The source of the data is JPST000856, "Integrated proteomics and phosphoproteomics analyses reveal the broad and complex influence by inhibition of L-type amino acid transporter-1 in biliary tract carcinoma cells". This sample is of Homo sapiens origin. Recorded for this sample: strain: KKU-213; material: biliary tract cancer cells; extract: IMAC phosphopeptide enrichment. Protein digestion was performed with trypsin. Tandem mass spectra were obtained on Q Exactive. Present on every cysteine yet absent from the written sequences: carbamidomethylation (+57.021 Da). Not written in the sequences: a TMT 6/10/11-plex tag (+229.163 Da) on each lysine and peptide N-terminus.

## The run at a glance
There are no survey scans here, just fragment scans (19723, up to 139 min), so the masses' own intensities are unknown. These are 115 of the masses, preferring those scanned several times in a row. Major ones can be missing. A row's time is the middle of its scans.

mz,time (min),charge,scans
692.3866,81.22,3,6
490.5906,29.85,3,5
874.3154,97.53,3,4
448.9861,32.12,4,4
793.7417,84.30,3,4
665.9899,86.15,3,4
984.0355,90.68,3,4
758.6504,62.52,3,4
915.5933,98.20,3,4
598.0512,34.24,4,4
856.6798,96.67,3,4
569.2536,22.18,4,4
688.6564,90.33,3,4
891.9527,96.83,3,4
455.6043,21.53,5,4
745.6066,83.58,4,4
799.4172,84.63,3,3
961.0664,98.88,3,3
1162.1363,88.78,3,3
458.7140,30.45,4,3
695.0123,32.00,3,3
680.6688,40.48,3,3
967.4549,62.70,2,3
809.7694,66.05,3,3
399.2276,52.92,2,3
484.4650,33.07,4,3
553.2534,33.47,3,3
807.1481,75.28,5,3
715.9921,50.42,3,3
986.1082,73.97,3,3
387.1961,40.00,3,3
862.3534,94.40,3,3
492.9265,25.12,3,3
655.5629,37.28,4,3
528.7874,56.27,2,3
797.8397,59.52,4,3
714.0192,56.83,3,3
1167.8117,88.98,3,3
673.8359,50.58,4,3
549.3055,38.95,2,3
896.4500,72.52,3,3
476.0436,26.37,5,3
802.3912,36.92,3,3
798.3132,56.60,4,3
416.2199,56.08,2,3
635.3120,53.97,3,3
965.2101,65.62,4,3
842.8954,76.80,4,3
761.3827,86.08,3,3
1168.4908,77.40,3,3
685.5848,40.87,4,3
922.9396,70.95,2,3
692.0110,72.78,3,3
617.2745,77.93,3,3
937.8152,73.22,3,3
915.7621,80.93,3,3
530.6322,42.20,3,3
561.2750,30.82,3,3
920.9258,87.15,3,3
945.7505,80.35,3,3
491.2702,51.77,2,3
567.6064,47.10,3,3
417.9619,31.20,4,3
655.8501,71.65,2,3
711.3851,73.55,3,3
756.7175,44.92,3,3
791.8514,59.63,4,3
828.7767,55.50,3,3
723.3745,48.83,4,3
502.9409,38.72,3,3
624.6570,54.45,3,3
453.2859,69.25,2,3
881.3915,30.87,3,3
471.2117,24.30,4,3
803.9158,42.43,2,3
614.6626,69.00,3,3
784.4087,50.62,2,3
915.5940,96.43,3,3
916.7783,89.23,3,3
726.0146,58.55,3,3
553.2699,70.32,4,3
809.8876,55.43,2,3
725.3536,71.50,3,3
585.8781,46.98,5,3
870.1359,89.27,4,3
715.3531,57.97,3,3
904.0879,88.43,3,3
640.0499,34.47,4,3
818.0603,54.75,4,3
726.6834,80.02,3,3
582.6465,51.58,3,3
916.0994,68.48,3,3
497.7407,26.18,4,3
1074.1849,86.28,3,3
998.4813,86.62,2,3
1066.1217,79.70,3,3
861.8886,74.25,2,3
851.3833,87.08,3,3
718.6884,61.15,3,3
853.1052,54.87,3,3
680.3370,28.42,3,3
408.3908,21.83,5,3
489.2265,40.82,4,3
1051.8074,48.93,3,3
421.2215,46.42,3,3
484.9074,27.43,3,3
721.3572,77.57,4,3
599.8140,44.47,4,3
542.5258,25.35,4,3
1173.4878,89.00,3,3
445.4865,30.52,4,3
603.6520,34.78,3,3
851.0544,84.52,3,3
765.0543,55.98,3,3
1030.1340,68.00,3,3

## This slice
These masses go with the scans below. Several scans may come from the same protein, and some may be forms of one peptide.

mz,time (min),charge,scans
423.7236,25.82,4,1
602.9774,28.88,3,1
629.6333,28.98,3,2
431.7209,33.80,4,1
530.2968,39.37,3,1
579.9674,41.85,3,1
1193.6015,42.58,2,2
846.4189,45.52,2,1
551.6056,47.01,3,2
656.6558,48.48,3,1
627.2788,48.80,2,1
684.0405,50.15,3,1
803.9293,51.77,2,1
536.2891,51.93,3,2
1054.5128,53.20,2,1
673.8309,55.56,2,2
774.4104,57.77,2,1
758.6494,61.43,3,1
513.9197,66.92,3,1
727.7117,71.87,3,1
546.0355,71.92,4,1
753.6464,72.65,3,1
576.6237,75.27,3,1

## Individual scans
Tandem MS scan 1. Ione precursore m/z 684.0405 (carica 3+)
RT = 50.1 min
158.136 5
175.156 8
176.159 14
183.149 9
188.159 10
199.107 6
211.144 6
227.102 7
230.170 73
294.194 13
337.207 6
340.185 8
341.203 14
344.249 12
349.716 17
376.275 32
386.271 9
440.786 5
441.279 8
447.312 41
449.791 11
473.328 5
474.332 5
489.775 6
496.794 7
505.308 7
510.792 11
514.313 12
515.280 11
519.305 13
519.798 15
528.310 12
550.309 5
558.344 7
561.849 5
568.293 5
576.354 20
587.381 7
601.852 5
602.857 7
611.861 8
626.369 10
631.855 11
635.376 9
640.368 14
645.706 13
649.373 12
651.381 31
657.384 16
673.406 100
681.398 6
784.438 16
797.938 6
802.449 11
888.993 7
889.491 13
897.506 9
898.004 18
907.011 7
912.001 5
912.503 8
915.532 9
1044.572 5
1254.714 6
Fragment ions:
673.406 → y4
230.170 → tag ion
447.312 → y2
376.275 → y1
651.381 → p-H3PO4^3
576.354 → y3
349.716 → b4-H3PO4^2
784.438 → y5-H2O
640.368 → b9-H3PO4^2
519.305 → b7-H3PO4^2
802.449 → y5
183.149 → PL-CO internal
386.271 → b1
915.532 → y6
340.185 → PLE internal
227.102 → EP internal
558.344 → y3-H2O
337.207 → y4^2
199.107 → EP-CO internal
1254.714 → y9
211.144 → PL internal
568.293 → b7^2
1044.572 → y7
ID: RSRS[Phospho]PLELEPEAK (90%) or RS[Phospho]RSPLELEPEAK (10%)
The peaks do not settle the modification site.

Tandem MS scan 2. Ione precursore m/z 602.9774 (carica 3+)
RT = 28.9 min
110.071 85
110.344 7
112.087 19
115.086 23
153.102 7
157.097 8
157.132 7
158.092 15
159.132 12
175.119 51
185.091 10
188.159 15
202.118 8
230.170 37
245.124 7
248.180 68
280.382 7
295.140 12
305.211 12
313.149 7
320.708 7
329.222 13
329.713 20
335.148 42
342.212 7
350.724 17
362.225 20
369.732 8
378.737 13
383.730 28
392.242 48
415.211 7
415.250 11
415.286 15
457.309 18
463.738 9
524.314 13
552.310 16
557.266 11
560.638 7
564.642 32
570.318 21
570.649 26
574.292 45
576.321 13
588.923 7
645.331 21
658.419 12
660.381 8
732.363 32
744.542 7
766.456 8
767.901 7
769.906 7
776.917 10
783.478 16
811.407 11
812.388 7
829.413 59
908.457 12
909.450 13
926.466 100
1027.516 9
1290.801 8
Fragment ions:
926.466 → y9
829.413 → y8
175.119 → y1
392.242 → b5-H3PO4^2
574.292 → y5
230.170 → tag ion
732.363 → y7
570.649 → p-H3PO4^3 isotope
570.318 → p-H3PO4^3
645.331 → y6
112.087 → imm. R-NH3
457.309 → b2
350.724 → b4^2
783.478 → b5-H3PO4
158.092 → y1-NH3
909.450 → y9-NH3
295.140 → PSQ-H2O internal
908.457 → y9-H2O
557.266 → y5-NH3
811.407 → y8-H2O
185.091 → PS internal
463.738 → y9^2
157.097 → PS-CO internal
245.124 → y2-NH3
415.211 → y8^2
812.388 → y8-NH3
313.149 → PSQ internal
342.212 → b4-NH3^2
ID: ARSRT[Phospho]PPSAPSQSR (99%)

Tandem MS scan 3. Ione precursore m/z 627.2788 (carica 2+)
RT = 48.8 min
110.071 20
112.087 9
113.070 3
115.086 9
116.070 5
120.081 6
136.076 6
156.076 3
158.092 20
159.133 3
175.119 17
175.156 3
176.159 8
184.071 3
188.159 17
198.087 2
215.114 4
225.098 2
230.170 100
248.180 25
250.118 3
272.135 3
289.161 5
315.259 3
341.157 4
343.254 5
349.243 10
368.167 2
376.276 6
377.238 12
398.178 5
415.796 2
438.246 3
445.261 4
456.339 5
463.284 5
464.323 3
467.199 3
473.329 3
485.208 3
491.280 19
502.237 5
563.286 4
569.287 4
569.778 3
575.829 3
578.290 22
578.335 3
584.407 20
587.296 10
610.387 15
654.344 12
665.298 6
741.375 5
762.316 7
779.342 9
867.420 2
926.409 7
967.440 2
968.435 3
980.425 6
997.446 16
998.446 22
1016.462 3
Fragment ions:
230.170 → tag ion
578.290 → p-H3PO4^2
158.092 → y1-NH3
491.280 → b2
175.119 → y1
654.344 → b3
377.238 → b1
349.243 → a1
112.087 → imm. R-NH3
779.342 → y8-H3PO4
136.076 → imm. Y
665.298 → y7-H3PO4
120.081 → imm. F
289.161 → y3
741.375 → b4
463.284 → a2
502.237 → y6-H3PO4
215.114 → y2-NH3
272.135 → y3-NH3
867.420 → b6-H3PO4
ID: FNYSGS[Phospho]GGR (95%)

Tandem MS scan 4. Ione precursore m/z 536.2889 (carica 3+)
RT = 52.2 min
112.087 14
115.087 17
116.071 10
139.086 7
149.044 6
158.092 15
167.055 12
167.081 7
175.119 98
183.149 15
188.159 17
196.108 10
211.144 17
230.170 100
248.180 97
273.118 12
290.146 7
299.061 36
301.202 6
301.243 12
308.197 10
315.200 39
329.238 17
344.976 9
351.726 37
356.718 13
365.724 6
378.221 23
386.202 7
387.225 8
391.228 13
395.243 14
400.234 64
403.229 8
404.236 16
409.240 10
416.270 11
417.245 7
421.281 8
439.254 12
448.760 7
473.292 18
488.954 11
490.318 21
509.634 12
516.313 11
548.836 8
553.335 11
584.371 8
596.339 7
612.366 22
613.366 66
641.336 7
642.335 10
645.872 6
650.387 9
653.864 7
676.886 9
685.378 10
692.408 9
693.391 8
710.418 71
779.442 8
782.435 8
Fragment ions:
230.170 → tag ion
175.119 → y1
710.418 → y6
613.366 → y5
400.234 → b6-H3PO4^2
315.200 → b4^2
612.366 → b4-NH3
473.292 → b3
329.238 → b1
211.144 → PL internal
158.092 → y1-NH3
183.149 → PL-CO internal
112.087 → imm. R-NH3
356.718 → b5-H2O^2
301.243 → a1
439.254 → PLLD internal
273.118 → y2-NH3
416.270 → b2
516.313 → y4
308.197 → PPL internal
692.408 → y6-H2O
403.229 → y3
421.281 → PPLL internal
779.442 → y7-H3PO4
693.391 → y6-NH3
290.146 → y2
386.202 → y3-NH3
596.339 → y5-NH3
448.760 → b7-H3PO4^2
365.724 → b5^2
ID: VSGRTS[Phospho]PPLLDR (85%) or VSGRT[Phospho]SPPLLDR (10%)
The peaks do not settle the modification site.

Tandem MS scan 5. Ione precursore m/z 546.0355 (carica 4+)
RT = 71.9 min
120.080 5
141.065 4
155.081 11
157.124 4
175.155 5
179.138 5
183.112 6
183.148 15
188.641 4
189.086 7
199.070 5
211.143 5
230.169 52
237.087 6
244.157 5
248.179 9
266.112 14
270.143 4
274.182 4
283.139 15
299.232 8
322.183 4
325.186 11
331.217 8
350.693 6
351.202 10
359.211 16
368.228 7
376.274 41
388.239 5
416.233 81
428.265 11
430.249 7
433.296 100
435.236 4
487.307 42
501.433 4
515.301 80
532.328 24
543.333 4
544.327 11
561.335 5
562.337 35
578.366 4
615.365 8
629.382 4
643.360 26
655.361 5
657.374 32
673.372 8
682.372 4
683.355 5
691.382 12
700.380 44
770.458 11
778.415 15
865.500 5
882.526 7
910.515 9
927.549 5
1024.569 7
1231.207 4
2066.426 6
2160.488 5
Fragment ions:
433.296 → y2
416.233 → b2
515.301 → b3
230.169 → tag ion
700.380 → b5
487.307 → a3
376.274 → y1
562.337 → y3
643.360 → b4
359.211 → b1
183.148 → PL-CO internal
778.415 → y5
283.139 → QGP internal
691.382 → y4
544.327 → y3-H2O
325.186 → PLN internal
155.081 → GP internal
910.515 → b7
673.372 → y4-H2O
331.217 → a1
615.365 → a4
882.526 → a7
211.143 → PL internal
683.355 → b5-NH3
388.239 → a2
188.641 → y1^2
682.372 → b5-H2O
ID: EGVQGPLNVS[Phospho]LSEEGK (98%)

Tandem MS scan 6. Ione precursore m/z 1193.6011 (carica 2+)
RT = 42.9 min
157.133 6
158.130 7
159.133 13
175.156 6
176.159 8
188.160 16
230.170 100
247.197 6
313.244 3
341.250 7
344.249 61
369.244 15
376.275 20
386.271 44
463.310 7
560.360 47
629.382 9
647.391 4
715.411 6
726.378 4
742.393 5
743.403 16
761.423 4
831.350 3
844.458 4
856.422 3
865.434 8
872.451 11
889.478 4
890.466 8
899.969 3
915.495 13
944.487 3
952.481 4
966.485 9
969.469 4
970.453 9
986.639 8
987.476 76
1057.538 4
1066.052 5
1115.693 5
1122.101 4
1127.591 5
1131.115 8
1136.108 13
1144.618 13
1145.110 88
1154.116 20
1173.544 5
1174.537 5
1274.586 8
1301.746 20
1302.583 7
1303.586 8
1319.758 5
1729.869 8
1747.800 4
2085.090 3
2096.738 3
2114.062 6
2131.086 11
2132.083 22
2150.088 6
Fragment ions:
230.170 → tag ion
987.476 → b6
560.360 → y3
386.271 → b1
376.275 → y1
1301.746 → y8-H3PO4
743.403 → b4
1144.618 → p-H3PO4^2
872.451 → b5
970.453 → b6-NH3
629.382 → y4-H3PO4
1303.586 → b9 isotope
1274.586 → a9
986.639 → y5-H3PO4
1302.583 → b9
463.310 → y2
715.411 → a4
1174.537 → b8 isotope
1173.544 → b8
969.469 → b6-H2O
844.458 → a5
726.378 → b4-NH3
ID: RPMEEDGEEKS[Phospho]PSK (99%)

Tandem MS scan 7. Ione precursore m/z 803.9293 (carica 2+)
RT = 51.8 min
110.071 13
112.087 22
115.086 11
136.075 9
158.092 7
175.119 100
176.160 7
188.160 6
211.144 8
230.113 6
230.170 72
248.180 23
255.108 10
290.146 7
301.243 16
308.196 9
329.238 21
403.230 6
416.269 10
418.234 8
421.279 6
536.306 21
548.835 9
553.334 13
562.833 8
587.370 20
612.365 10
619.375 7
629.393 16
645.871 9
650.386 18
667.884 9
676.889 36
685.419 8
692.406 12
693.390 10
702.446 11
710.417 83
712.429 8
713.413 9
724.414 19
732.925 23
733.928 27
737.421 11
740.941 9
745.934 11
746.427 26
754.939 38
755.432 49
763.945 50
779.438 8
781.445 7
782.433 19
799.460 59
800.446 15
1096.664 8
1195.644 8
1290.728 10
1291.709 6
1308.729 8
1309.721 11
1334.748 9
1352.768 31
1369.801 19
The same neutral mass as scan 4, in a different charge state and at about the same time. Shared peaks include scan 4's b1, b2, y1, y2, y3 and y6.
Fragment ions:
175.119 → y1
710.417 → y6
230.170 → tag ion
799.460 → b6-H3PO4
754.939 → p-H3PO4^2
112.087 → imm. R-NH3
329.238 → b1
536.306 → PPLLD internal
629.393 → b4
301.243 → a1
692.406 → y6-H2O
693.390 → y6-NH3
612.365 → b4-NH3
416.269 → b2
308.196 → PPL internal
667.884 → b11-H3PO4^2
713.413 → b5-NH3
779.438 → y7-H3PO4
712.429 → b5-H2O
290.146 → y2
158.092 → y1-NH3
421.279 → PPLL internal
403.230 → y3
ID: VSGRTS[Phospho]PPLLDR (99%)

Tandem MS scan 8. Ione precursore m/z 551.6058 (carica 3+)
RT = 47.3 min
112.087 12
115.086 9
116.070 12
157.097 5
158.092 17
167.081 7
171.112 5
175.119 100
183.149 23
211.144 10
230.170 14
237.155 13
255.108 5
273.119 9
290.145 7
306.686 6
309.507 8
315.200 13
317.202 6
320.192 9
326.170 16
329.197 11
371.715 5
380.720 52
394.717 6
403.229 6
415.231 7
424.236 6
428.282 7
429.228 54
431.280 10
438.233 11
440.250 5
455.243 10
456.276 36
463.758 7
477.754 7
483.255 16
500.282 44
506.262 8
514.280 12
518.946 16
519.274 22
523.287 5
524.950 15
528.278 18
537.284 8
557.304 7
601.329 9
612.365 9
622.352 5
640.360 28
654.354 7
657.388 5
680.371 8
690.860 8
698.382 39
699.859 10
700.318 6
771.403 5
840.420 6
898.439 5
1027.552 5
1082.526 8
Fragment ions:
175.119 → y1
429.228 → b6-H3PO4^2
500.282 → y4
698.382 → y6
456.276 → b2-NH3
640.360 → b4-NH3
183.149 → PL-CO internal
528.278 → b8-H3PO4^2
158.092 → y1-NH3
326.170 → PLD internal
518.946 → p-H3PO4^3
483.255 → y4-NH3
230.170 → tag ion
237.155 → b2^2
112.087 → imm. R-NH3
329.197 → b4^2
211.144 → PL internal
601.329 → y5
273.119 → y2-NH3
320.192 → b4-H2O^2
680.371 → y6-H2O
690.860 → b11-H3PO4^2
1082.526 → y10-H3PO4
477.754 → b7-H3PO4^2
290.145 → y2
403.229 → y3
317.202 → b1
394.717 → b5^2
771.403 → b5-NH3
898.439 → y8-H3PO4
657.388 → b4
ID: SRPSMS[Phospho]PTPLDR (99%)

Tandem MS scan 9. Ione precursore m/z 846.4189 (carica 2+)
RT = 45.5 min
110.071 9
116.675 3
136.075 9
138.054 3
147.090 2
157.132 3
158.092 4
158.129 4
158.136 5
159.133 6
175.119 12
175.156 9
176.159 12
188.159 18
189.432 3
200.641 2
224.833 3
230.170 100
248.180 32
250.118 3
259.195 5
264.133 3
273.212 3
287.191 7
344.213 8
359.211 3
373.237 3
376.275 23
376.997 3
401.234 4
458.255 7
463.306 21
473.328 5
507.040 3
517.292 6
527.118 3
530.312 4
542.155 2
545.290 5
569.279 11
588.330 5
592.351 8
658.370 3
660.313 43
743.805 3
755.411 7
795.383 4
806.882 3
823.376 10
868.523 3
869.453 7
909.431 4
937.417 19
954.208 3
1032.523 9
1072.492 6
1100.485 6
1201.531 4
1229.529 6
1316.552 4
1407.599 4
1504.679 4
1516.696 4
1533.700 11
Fragment ions:
230.170 → tag ion
660.313 → b6
376.275 → y1
463.306 → y2
937.417 → b8
823.376 → b7
1032.523 → y6
136.075 → imm. Y
592.351 → y3
344.213 → b2
869.453 → y5
755.411 → y4
458.255 → b4
287.191 → b1
1072.492 → a9
517.292 → a5
1229.529 → b10
1100.485 → b9
259.195 → a1
545.290 → b5
1316.552 → b11
401.234 → b3
795.383 → a7
1201.531 → a10
373.237 → a3
ID: GGGGSDYNYESK (99%)

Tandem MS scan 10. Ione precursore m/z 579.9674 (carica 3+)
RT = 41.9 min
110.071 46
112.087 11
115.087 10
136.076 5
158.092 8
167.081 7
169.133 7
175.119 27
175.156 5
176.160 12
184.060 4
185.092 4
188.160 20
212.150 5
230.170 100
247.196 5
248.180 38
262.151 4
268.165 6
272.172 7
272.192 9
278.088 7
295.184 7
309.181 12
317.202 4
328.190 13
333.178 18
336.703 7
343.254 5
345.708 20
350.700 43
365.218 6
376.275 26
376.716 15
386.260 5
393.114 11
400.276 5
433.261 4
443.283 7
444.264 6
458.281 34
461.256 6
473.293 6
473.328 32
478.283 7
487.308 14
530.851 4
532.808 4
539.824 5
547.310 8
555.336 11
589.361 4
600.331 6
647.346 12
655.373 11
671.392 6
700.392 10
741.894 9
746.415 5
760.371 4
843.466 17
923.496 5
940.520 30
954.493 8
Fragment ions:
230.170 → tag ion
350.700 → b5-H3PO4^2
940.520 → y9
175.119 → y1
843.466 → y8
309.181 → b4^2
647.346 → y6
112.087 → imm. R-NH3
700.392 → b5-H3PO4
158.092 → y1-NH3
547.310 → p-H3PO4^3
461.256 → b3
268.165 → PVA internal
600.331 → b4-NH3
365.218 → PPVA internal
746.415 → y7
923.496 → y9-NH3
433.261 → a3
262.151 → y2
317.202 → b1
532.808 → b9-H3PO4^2
ID: SGSRT[Phospho]PPVALNSSR (99%)

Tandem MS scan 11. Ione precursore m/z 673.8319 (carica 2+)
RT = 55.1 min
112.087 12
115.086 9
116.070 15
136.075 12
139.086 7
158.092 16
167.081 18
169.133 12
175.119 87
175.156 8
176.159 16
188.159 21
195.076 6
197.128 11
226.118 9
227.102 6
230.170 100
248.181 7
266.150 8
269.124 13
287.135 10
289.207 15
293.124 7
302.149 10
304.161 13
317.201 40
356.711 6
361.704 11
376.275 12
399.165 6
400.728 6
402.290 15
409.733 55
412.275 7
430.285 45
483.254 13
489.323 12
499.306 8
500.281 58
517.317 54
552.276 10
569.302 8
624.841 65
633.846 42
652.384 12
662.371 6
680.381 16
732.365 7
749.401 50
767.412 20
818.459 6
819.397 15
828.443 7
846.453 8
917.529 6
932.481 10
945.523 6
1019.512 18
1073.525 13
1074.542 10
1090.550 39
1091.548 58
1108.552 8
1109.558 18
Fragment ions:
230.170 → tag ion
175.119 → y1
624.841 → p-H3PO4^2
500.281 → y4
517.317 → b3
749.401 → b5-H3PO4
430.285 → b2
317.201 → b1
680.381 → b4
158.092 → y1-NH3
289.207 → a1
819.397 → y7-H3PO4
402.290 → a2
483.254 → y4-NH3
304.161 → y2
169.133 → PV-CO internal
489.323 → a3
136.075 → imm. Y
112.087 → imm. R-NH3
652.384 → a4
197.128 → PV internal
287.135 → y2-NH3
932.481 → y8-H3PO4
846.453 → b6-H3PO4
499.306 → b3-H2O
569.302 → y5-H3PO4
732.365 → y6-H3PO4
412.275 → b2-H2O
945.523 → b7-H3PO4
662.371 → b4-H2O
ID: SLSYS[Phospho]PVER (99%)

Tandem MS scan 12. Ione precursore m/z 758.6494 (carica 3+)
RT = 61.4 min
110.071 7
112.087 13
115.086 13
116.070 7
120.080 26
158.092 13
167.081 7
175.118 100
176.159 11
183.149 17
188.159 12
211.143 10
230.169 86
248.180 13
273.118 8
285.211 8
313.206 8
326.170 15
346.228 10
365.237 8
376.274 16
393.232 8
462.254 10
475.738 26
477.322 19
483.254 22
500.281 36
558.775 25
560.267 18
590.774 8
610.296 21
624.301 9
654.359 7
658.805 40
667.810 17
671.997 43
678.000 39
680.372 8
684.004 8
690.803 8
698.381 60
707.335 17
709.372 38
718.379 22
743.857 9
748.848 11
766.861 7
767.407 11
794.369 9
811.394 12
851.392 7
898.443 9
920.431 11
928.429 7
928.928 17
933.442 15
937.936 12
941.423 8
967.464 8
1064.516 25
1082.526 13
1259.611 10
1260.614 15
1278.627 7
Relative to scan 8, this peptide measures about 621.13 Da heavier. The peaks in common include scan 8's y1, y4 and y6.
Fragment ions:
175.118 → y1
230.169 → tag ion
698.381 → y6
500.281 → y4
120.080 → imm. F
483.254 → y4-NH3
326.170 → PLD internal
1082.526 → y10-H3PO4
158.092 → y1-NH3
112.087 → imm. R-NH3
767.407 → y7-H3PO4
898.443 → y8-H3PO4
273.118 → y2-NH3
590.774 → b8-H3PO4^2
680.372 → y6-H2O
ID: M[Oxidation]S[Phospho]CFSRPSMS[Phospho]PTPLDR (60%) or M[Oxidation]SCFS[Phospho]RPSMS[Phospho]PTPLDR (25%)
The peaks do not settle the modification site.

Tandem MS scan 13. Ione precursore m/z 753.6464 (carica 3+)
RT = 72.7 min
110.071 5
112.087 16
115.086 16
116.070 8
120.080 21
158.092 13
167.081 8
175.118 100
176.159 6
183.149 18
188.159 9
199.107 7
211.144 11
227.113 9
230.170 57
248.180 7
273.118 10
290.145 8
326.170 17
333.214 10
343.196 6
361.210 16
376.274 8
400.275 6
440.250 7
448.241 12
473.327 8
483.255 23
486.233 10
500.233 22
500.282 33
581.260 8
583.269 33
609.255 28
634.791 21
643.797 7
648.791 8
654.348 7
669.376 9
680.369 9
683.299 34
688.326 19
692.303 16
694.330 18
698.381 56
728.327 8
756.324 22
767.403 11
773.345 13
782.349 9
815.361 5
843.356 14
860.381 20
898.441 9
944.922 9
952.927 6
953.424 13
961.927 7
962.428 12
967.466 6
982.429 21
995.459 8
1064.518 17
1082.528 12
Fragment ions:
175.118 → y1
230.170 → tag ion
698.381 → y6
500.282 → y4
483.255 → y4-NH3
120.080 → imm. F
326.170 → PLD internal
361.210 → b1
112.087 → imm. R-NH3
158.092 → y1-NH3
1082.528 → y10-H3PO4
448.241 → b2
767.403 → y7-H3PO4
273.118 → y2-NH3
333.214 → a1
680.369 → y6-H2O
898.441 → y8-H3PO4
290.145 → y2
ID: MSCFS[Phospho]RPSMS[Phospho]PTPLDR picked at isotope +1 (85%)

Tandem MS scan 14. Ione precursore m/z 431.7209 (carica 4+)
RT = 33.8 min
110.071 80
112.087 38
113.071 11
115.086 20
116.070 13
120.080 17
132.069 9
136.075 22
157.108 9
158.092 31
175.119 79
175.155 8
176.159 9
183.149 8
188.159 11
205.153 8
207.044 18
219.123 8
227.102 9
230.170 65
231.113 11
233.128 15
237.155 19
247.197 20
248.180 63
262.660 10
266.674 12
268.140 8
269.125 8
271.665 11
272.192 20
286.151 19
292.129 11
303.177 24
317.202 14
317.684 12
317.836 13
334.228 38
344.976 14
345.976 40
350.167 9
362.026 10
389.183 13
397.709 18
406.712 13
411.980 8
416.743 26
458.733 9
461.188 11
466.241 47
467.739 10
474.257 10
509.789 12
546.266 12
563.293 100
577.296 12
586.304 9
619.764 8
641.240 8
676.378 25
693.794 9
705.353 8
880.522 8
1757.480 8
Fragment ions:
563.293 → y4
110.071 → imm. H
175.119 → y1
230.170 → tag ion
466.241 → y3
112.087 → imm. R-NH3
158.092 → y1-NH3
416.743 → y6^2
676.378 → y5
303.177 → y2
136.075 → imm. Y
286.151 → y2-NH3
237.155 → b2^2
397.709 → b5-H3PO4^2
317.202 → b1
389.183 → b4^2
577.296 → y9-H3PO4^2
546.266 → y4-NH3
292.129 → YQ internal
271.665 → b3-H3PO4^2
474.257 → y7^2
350.167 → b6^3
157.108 → y1-H2O
ID: SRS[Phospho]HDRLPYQR (98%)

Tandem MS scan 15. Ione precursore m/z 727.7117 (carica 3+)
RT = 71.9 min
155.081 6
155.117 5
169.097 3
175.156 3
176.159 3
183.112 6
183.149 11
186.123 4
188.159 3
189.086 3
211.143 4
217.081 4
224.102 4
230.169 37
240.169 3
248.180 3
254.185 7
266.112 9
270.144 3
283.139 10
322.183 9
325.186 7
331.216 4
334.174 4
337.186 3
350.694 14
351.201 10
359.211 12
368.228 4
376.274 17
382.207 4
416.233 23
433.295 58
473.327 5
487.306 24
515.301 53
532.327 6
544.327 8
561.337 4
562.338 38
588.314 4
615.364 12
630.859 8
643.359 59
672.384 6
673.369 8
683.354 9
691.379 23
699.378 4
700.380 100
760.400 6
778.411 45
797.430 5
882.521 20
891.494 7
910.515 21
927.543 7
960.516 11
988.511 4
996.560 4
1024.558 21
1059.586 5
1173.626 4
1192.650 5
Same neutral mass as scan 5, in a different charge state and at about the same time. The peaks in common include that scan's b4, b5, b7, y1, y2, y3, y4 and y5.
Fragment ions:
700.380 → b5
643.359 → b4
433.295 → y2
515.301 → b3
778.411 → y5
562.338 → y3
230.169 → tag ion
487.306 → a3
691.379 → y4
416.233 → b2
910.515 → b7
1024.558 → b8
882.521 → a7
376.274 → y1
615.364 → a4
359.211 → b1
960.516 → y7-H3PO4
183.149 → PL-CO internal
283.139 → QGP internal
683.354 → b5-NH3
544.327 → y3-H2O
673.369 → y4-H2O
325.186 → PLN internal
891.494 → y6
155.081 → GP internal
760.400 → y5-H2O
672.384 → a5
1192.650 → b10-H3PO4
1059.586 → y8-H3PO4
797.430 → b6
211.143 → PL internal
382.207 → VQGP internal
996.560 → a8
1173.626 → y9-H3PO4
331.216 → a1
217.081 → SE internal
189.086 → SE-CO internal
337.186 → y4-H2O^2
ID: EGVQGPLNVS[Phospho]LSEEGK (99%)

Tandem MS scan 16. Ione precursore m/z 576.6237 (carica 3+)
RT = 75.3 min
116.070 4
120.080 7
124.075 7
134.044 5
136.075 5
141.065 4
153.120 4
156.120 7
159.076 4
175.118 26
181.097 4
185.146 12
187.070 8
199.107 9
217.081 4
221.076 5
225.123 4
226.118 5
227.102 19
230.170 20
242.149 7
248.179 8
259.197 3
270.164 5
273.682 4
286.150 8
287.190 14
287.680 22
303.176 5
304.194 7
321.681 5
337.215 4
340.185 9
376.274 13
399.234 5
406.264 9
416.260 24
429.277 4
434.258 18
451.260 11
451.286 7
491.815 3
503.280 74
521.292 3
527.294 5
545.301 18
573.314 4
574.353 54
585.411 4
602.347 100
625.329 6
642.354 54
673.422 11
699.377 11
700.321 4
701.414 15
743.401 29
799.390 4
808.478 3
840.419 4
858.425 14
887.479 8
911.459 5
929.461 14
Fragment ions:
602.347 → b4-H3PO4
503.280 → b3-H3PO4
642.354 → y5
743.401 → y6
175.118 → y1
416.260 → y3
230.170 → tag ion
227.102 → PE internal
434.258 → b2
545.301 → y4
701.414 → b5-H3PO4
287.190 → b1
858.425 → y7
929.461 → y8
199.107 → TP internal
406.264 → a2
340.185 → PEL internal
286.150 → y2-NH3
187.070 → AD internal
887.479 → b7-H3PO4
120.080 → imm. F
242.149 → LQ internal
625.329 → y5-NH3
303.176 → y2
527.294 → y4-H2O
911.459 → y8-H2O
321.681 → y5^2
399.234 → y3-NH3
700.321 → b4
159.076 → AD-CO internal
181.097 → TP-H2O internal
840.419 → y7-H2O
217.081 → DT internal
799.390 → b5
259.197 → a1
ID: GFS[Phospho]VVADTPELQR (99%)

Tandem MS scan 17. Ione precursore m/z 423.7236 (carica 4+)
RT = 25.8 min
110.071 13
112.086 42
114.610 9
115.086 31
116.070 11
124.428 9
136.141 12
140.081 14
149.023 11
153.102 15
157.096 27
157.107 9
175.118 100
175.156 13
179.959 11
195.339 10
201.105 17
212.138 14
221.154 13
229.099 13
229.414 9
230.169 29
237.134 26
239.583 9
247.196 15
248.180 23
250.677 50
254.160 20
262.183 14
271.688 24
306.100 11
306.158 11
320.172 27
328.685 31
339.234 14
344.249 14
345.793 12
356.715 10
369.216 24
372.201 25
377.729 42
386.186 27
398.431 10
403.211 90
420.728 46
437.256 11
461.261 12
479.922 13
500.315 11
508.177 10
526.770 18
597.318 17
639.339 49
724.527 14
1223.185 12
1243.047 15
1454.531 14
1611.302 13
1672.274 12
Fragment ions:
175.118 → y1
403.211 → y3
639.339 → y5-NH3
420.728 → y7^2
112.086 → imm. R-NH3
377.729 → b4-H3PO4^2
328.685 → y5^2
230.169 → tag ion
386.186 → y3-NH3
320.172 → y5-NH3^2
372.201 → y6^2
271.688 → b2^2
526.770 → y9-H3PO4^2
306.158 → y2
157.107 → y1-H2O
ID: RRET[Phospho]PSPRPMR (98%)

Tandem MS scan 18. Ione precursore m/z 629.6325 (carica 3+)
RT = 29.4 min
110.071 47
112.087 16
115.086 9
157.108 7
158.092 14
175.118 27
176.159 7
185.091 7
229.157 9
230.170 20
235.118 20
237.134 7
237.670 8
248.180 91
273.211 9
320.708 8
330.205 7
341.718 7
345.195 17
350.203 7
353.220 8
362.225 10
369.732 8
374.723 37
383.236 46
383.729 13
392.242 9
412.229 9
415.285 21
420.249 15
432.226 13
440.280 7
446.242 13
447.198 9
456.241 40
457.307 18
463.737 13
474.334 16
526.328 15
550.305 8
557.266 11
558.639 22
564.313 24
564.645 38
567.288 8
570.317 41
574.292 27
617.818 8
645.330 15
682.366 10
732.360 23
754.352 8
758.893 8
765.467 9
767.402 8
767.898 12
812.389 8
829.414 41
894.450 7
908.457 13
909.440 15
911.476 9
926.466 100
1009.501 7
Relative to scan 2, this peptide measures about 79.97 Da heavier. The peaks in common include scan 2's b2, y1, y5, y6, y7, y8, y9 and y9^2.
Fragment ions:
926.466 → y9
829.414 → y8
574.292 → y5
175.118 → y1
732.360 → y7
230.170 → tag ion
457.307 → b2
112.087 → imm. R-NH3
526.328 → b3-H3PO4
645.330 → y6
909.440 → y9-NH3
158.092 → y1-NH3
432.226 → b5-H3PO4^2
463.737 → y9^2
908.457 → y9-H2O
557.266 → y5-NH3
229.157 → b2^2
273.211 → a1
812.389 → y8-NH3
440.280 → b2-NH3
1009.501 → y10-H3PO4
157.108 → y1-H2O
341.718 → b4-H3PO4^2
ID: ARS[Phospho]RT[Phospho]PPSAPSQSR (99%)

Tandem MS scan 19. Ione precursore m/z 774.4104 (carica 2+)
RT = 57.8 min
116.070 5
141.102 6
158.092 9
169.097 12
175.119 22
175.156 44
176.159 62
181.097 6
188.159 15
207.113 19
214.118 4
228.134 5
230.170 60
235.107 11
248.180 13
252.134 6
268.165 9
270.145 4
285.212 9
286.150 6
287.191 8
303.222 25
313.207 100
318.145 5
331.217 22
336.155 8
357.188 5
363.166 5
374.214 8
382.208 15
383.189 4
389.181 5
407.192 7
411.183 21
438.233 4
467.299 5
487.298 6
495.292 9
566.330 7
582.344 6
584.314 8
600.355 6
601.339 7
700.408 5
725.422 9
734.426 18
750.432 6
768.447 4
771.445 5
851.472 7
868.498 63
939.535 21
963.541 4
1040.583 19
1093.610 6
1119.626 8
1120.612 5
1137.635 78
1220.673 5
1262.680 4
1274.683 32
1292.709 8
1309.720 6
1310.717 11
Fragment ions:
1137.635 → y12
868.498 → y9
230.170 → tag ion
175.119 → y1
939.535 → y10
411.183 → b1
1040.583 → y11
382.208 → PAVN internal
495.292 → PAVNL internal
158.092 → y1-NH3
268.165 → PAV internal
725.422 → p-H3PO4^2
1119.626 → y12-H2O
374.214 → y4
584.314 → y6-NH3
601.339 → y6
851.472 → y9-NH3
566.330 → PAVNLA internal
487.298 → y5
286.150 → y3-NH3
582.344 → b4-H3PO4
750.432 → b6-H3PO4
252.134 → PTA-H2O internal
771.445 → y8
700.408 → y7
357.188 → y4-NH3
1120.612 → y12-NH3
270.145 → PTA internal
963.541 → b8-H3PO4
383.189 → a1
438.233 → PTAPA internal
ID: T[Phospho]PTAPAVNLAGAR (99%)

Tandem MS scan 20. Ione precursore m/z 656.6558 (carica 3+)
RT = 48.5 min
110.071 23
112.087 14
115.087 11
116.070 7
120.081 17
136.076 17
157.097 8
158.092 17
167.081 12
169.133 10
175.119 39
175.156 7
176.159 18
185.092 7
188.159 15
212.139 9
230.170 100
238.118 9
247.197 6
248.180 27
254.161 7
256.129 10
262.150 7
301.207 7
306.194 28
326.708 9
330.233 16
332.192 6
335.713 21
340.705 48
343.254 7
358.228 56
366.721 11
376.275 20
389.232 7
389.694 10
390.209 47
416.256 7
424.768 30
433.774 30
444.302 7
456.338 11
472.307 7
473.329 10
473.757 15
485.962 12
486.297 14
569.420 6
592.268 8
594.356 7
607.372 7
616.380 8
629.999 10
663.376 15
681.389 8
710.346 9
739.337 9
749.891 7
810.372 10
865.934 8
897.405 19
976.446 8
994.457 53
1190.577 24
Fragment ions:
230.170 → tag ion
358.228 → b1
994.457 → y9
340.705 → b4-H3PO4^2
390.209 → y3
175.119 → y1
306.194 → b3^2
1190.577 → y11
897.405 → y8
158.092 → y1-NH3
120.081 → imm. F
330.233 → a1
112.087 → imm. R-NH3
167.081 → PS-H2O internal
810.372 → y7
389.694 → b4^2
256.129 → PSA internal
238.118 → PSA-H2O internal
739.337 → y6
592.268 → y5
976.446 → y9-H2O
157.097 → PS-CO internal
594.356 → b3-NH3
262.150 → y2
185.092 → PS internal
389.232 → b5-H3PO4^2
254.161 → PR internal
ID: QPRS[Phospho]PVPSAFSDQSR (99%)

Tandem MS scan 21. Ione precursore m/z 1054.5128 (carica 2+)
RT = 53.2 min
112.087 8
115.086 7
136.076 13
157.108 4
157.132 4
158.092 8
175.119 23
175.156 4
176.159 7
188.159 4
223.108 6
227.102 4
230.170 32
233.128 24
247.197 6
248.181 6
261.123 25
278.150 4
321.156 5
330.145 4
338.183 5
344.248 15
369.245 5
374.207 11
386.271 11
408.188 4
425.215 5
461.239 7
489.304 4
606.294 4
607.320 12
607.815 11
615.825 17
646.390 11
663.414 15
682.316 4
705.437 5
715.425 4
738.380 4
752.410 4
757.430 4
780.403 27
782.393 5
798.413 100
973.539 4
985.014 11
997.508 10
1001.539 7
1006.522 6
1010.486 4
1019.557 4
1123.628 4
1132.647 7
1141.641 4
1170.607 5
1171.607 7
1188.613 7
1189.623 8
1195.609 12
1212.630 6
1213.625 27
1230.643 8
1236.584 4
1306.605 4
Fragment ions:
798.413 → y6
230.170 → tag ion
780.403 → y6-H2O
175.119 → y1
136.076 → imm. Y
374.207 → PYL internal
386.271 → b1
158.092 → y1-NH3
112.087 → imm. R-NH3
461.239 → PYLS internal
1212.630 → b8-H3PO4
338.183 → y2
425.215 → y3
321.156 → y2-NH3
705.437 → b3
1236.584 → y10
1010.486 → y8
408.188 → y3-NH3
157.108 → y1-H2O
ID: RYRS[Phospho]PEPDPYLSYR (95%)

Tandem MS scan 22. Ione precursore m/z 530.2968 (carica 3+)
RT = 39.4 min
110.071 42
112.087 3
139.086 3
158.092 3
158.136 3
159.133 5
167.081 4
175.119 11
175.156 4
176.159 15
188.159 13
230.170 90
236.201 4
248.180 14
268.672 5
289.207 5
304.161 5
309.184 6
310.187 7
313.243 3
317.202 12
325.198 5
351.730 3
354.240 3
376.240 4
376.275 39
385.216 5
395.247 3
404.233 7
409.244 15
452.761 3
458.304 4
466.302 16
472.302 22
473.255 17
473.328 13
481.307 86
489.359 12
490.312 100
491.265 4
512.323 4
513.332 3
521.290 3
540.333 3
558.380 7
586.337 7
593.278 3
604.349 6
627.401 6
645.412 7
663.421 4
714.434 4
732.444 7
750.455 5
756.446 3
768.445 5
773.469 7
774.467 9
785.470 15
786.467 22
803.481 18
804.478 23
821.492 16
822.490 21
Fragment ions: nothing assigned
ID: none found

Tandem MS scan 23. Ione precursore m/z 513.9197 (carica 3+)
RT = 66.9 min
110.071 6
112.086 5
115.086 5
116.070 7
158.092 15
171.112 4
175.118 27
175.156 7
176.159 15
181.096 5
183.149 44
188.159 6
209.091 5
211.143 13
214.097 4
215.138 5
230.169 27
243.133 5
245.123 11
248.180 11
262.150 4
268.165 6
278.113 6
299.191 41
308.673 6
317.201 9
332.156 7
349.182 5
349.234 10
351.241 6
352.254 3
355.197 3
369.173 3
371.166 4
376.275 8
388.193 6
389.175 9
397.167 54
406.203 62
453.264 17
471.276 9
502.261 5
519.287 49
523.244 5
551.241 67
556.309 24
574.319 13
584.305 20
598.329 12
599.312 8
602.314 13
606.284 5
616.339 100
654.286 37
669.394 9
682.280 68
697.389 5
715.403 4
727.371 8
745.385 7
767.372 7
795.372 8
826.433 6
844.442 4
Fragment ions:
616.339 → y6
682.280 → b4
551.241 → b3
406.203 → y4
397.167 → b1
519.287 → y5
183.149 → PL-CO internal
654.286 → a4
175.118 → y1
230.169 → tag ion
584.305 → b4-H3PO4
453.264 → b3-H3PO4
158.092 → y1-NH3
211.143 → PL internal
598.329 → y6-H2O
245.123 → y2-NH3
389.175 → y4-NH3
727.371 → y7-H2O
599.312 → y6-NH3
795.372 → b5
745.385 → y7
767.372 → a5
332.156 → y3-NH3
308.673 → y6^2
388.193 → y4-H2O
268.165 → PLG internal
826.433 → b6-H3PO4
243.133 → LE internal
112.086 → imm. R-NH3
697.389 → b5-H3PO4
523.244 → a3
349.182 → y3
502.261 → y5-NH3
215.138 → LE-CO internal
262.150 → y2
171.112 → LG internal
355.197 → PLGS internal
369.173 → a1
ID: S[Phospho]PGMLEPLGSSR (99%)

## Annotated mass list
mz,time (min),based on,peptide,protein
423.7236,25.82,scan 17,RRET[Phospho]PSPRPMR,SRRM2
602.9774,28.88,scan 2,ARSRT[Phospho]PPSAPSQSR,SRRM2
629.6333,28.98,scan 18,ARS[Phospho]RT[Phospho]PPSAPSQSR,SRRM2
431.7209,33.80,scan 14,SRS[Phospho]HDRLPYQR,CLK3
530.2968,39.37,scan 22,unknown,-
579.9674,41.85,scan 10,SGSRT[Phospho]PPVALNSSR,SRRM2
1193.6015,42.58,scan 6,RPMEEDGEEKS[Phospho]PSK,ILF3
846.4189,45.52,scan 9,GGGGSDYNYESK,ILF3
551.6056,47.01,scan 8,SRPSMS[Phospho]PTPLDR,SRRM2
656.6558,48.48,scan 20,QPRS[Phospho]PVPSAFSDQSR,SRRM2
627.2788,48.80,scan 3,FNYSGS[Phospho]GGR,ILF3
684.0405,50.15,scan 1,RSRS[Phospho]PLELEPEAK (site uncertain),DDB2
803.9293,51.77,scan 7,VSGRTS[Phospho]PPLLDR,SRRM2
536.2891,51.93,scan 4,VSGRTS[Phospho]PPLLDR (site uncertain),SRRM2
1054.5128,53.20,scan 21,RYRS[Phospho]PEPDPYLSYR,CLK3
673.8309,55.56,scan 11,SLSYS[Phospho]PVER,SRRM2
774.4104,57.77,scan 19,T[Phospho]PTAPAVNLAGAR,SRRM2
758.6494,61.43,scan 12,M[Oxidation]S[Phospho]CFSRPSMS[Phospho]PTPLDR (site uncertain),SRRM2
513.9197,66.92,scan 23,S[Phospho]PGMLEPLGSSR,SRRM2
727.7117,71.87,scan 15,EGVQGPLNVS[Phospho]LSEEGK,TPR
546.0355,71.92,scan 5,EGVQGPLNVS[Phospho]LSEEGK,TPR
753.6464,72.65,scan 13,MSCFS[Phospho]RPSMS[Phospho]PTPLDR picked at isotope +1,SRRM2
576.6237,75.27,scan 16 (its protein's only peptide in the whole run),GFS[Phospho]VVADTPELQR,LASP1 (rests on one peptide)

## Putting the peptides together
- Scans 2, 4, 7, 8, 10, 11, 12, 13, 17, 18, 19, 20 and 23: 10 peptides of Serine/arginine repetitive matrix protein 2 (SRRM2, Q9UQ35). These scans cover residues 2100-2129, 2132-2143, 2289-2301, 2393-2418, 2446-2460, 2690-2698 and 2735-2745 of its 2752 residues.
- Scans 3, 6 and 9: 3 peptides of Interleukin enhancer-binding factor 3 (ILF3, Q12906). These scans cover residues 372-385 and 795-815 of its 894 residues.
- Scans 14 and 21: 2 peptides of Dual specificity protein kinase CLK3 (CLK3, P49761). These scans cover residues 6-19 and 49-59 of its 490 residues.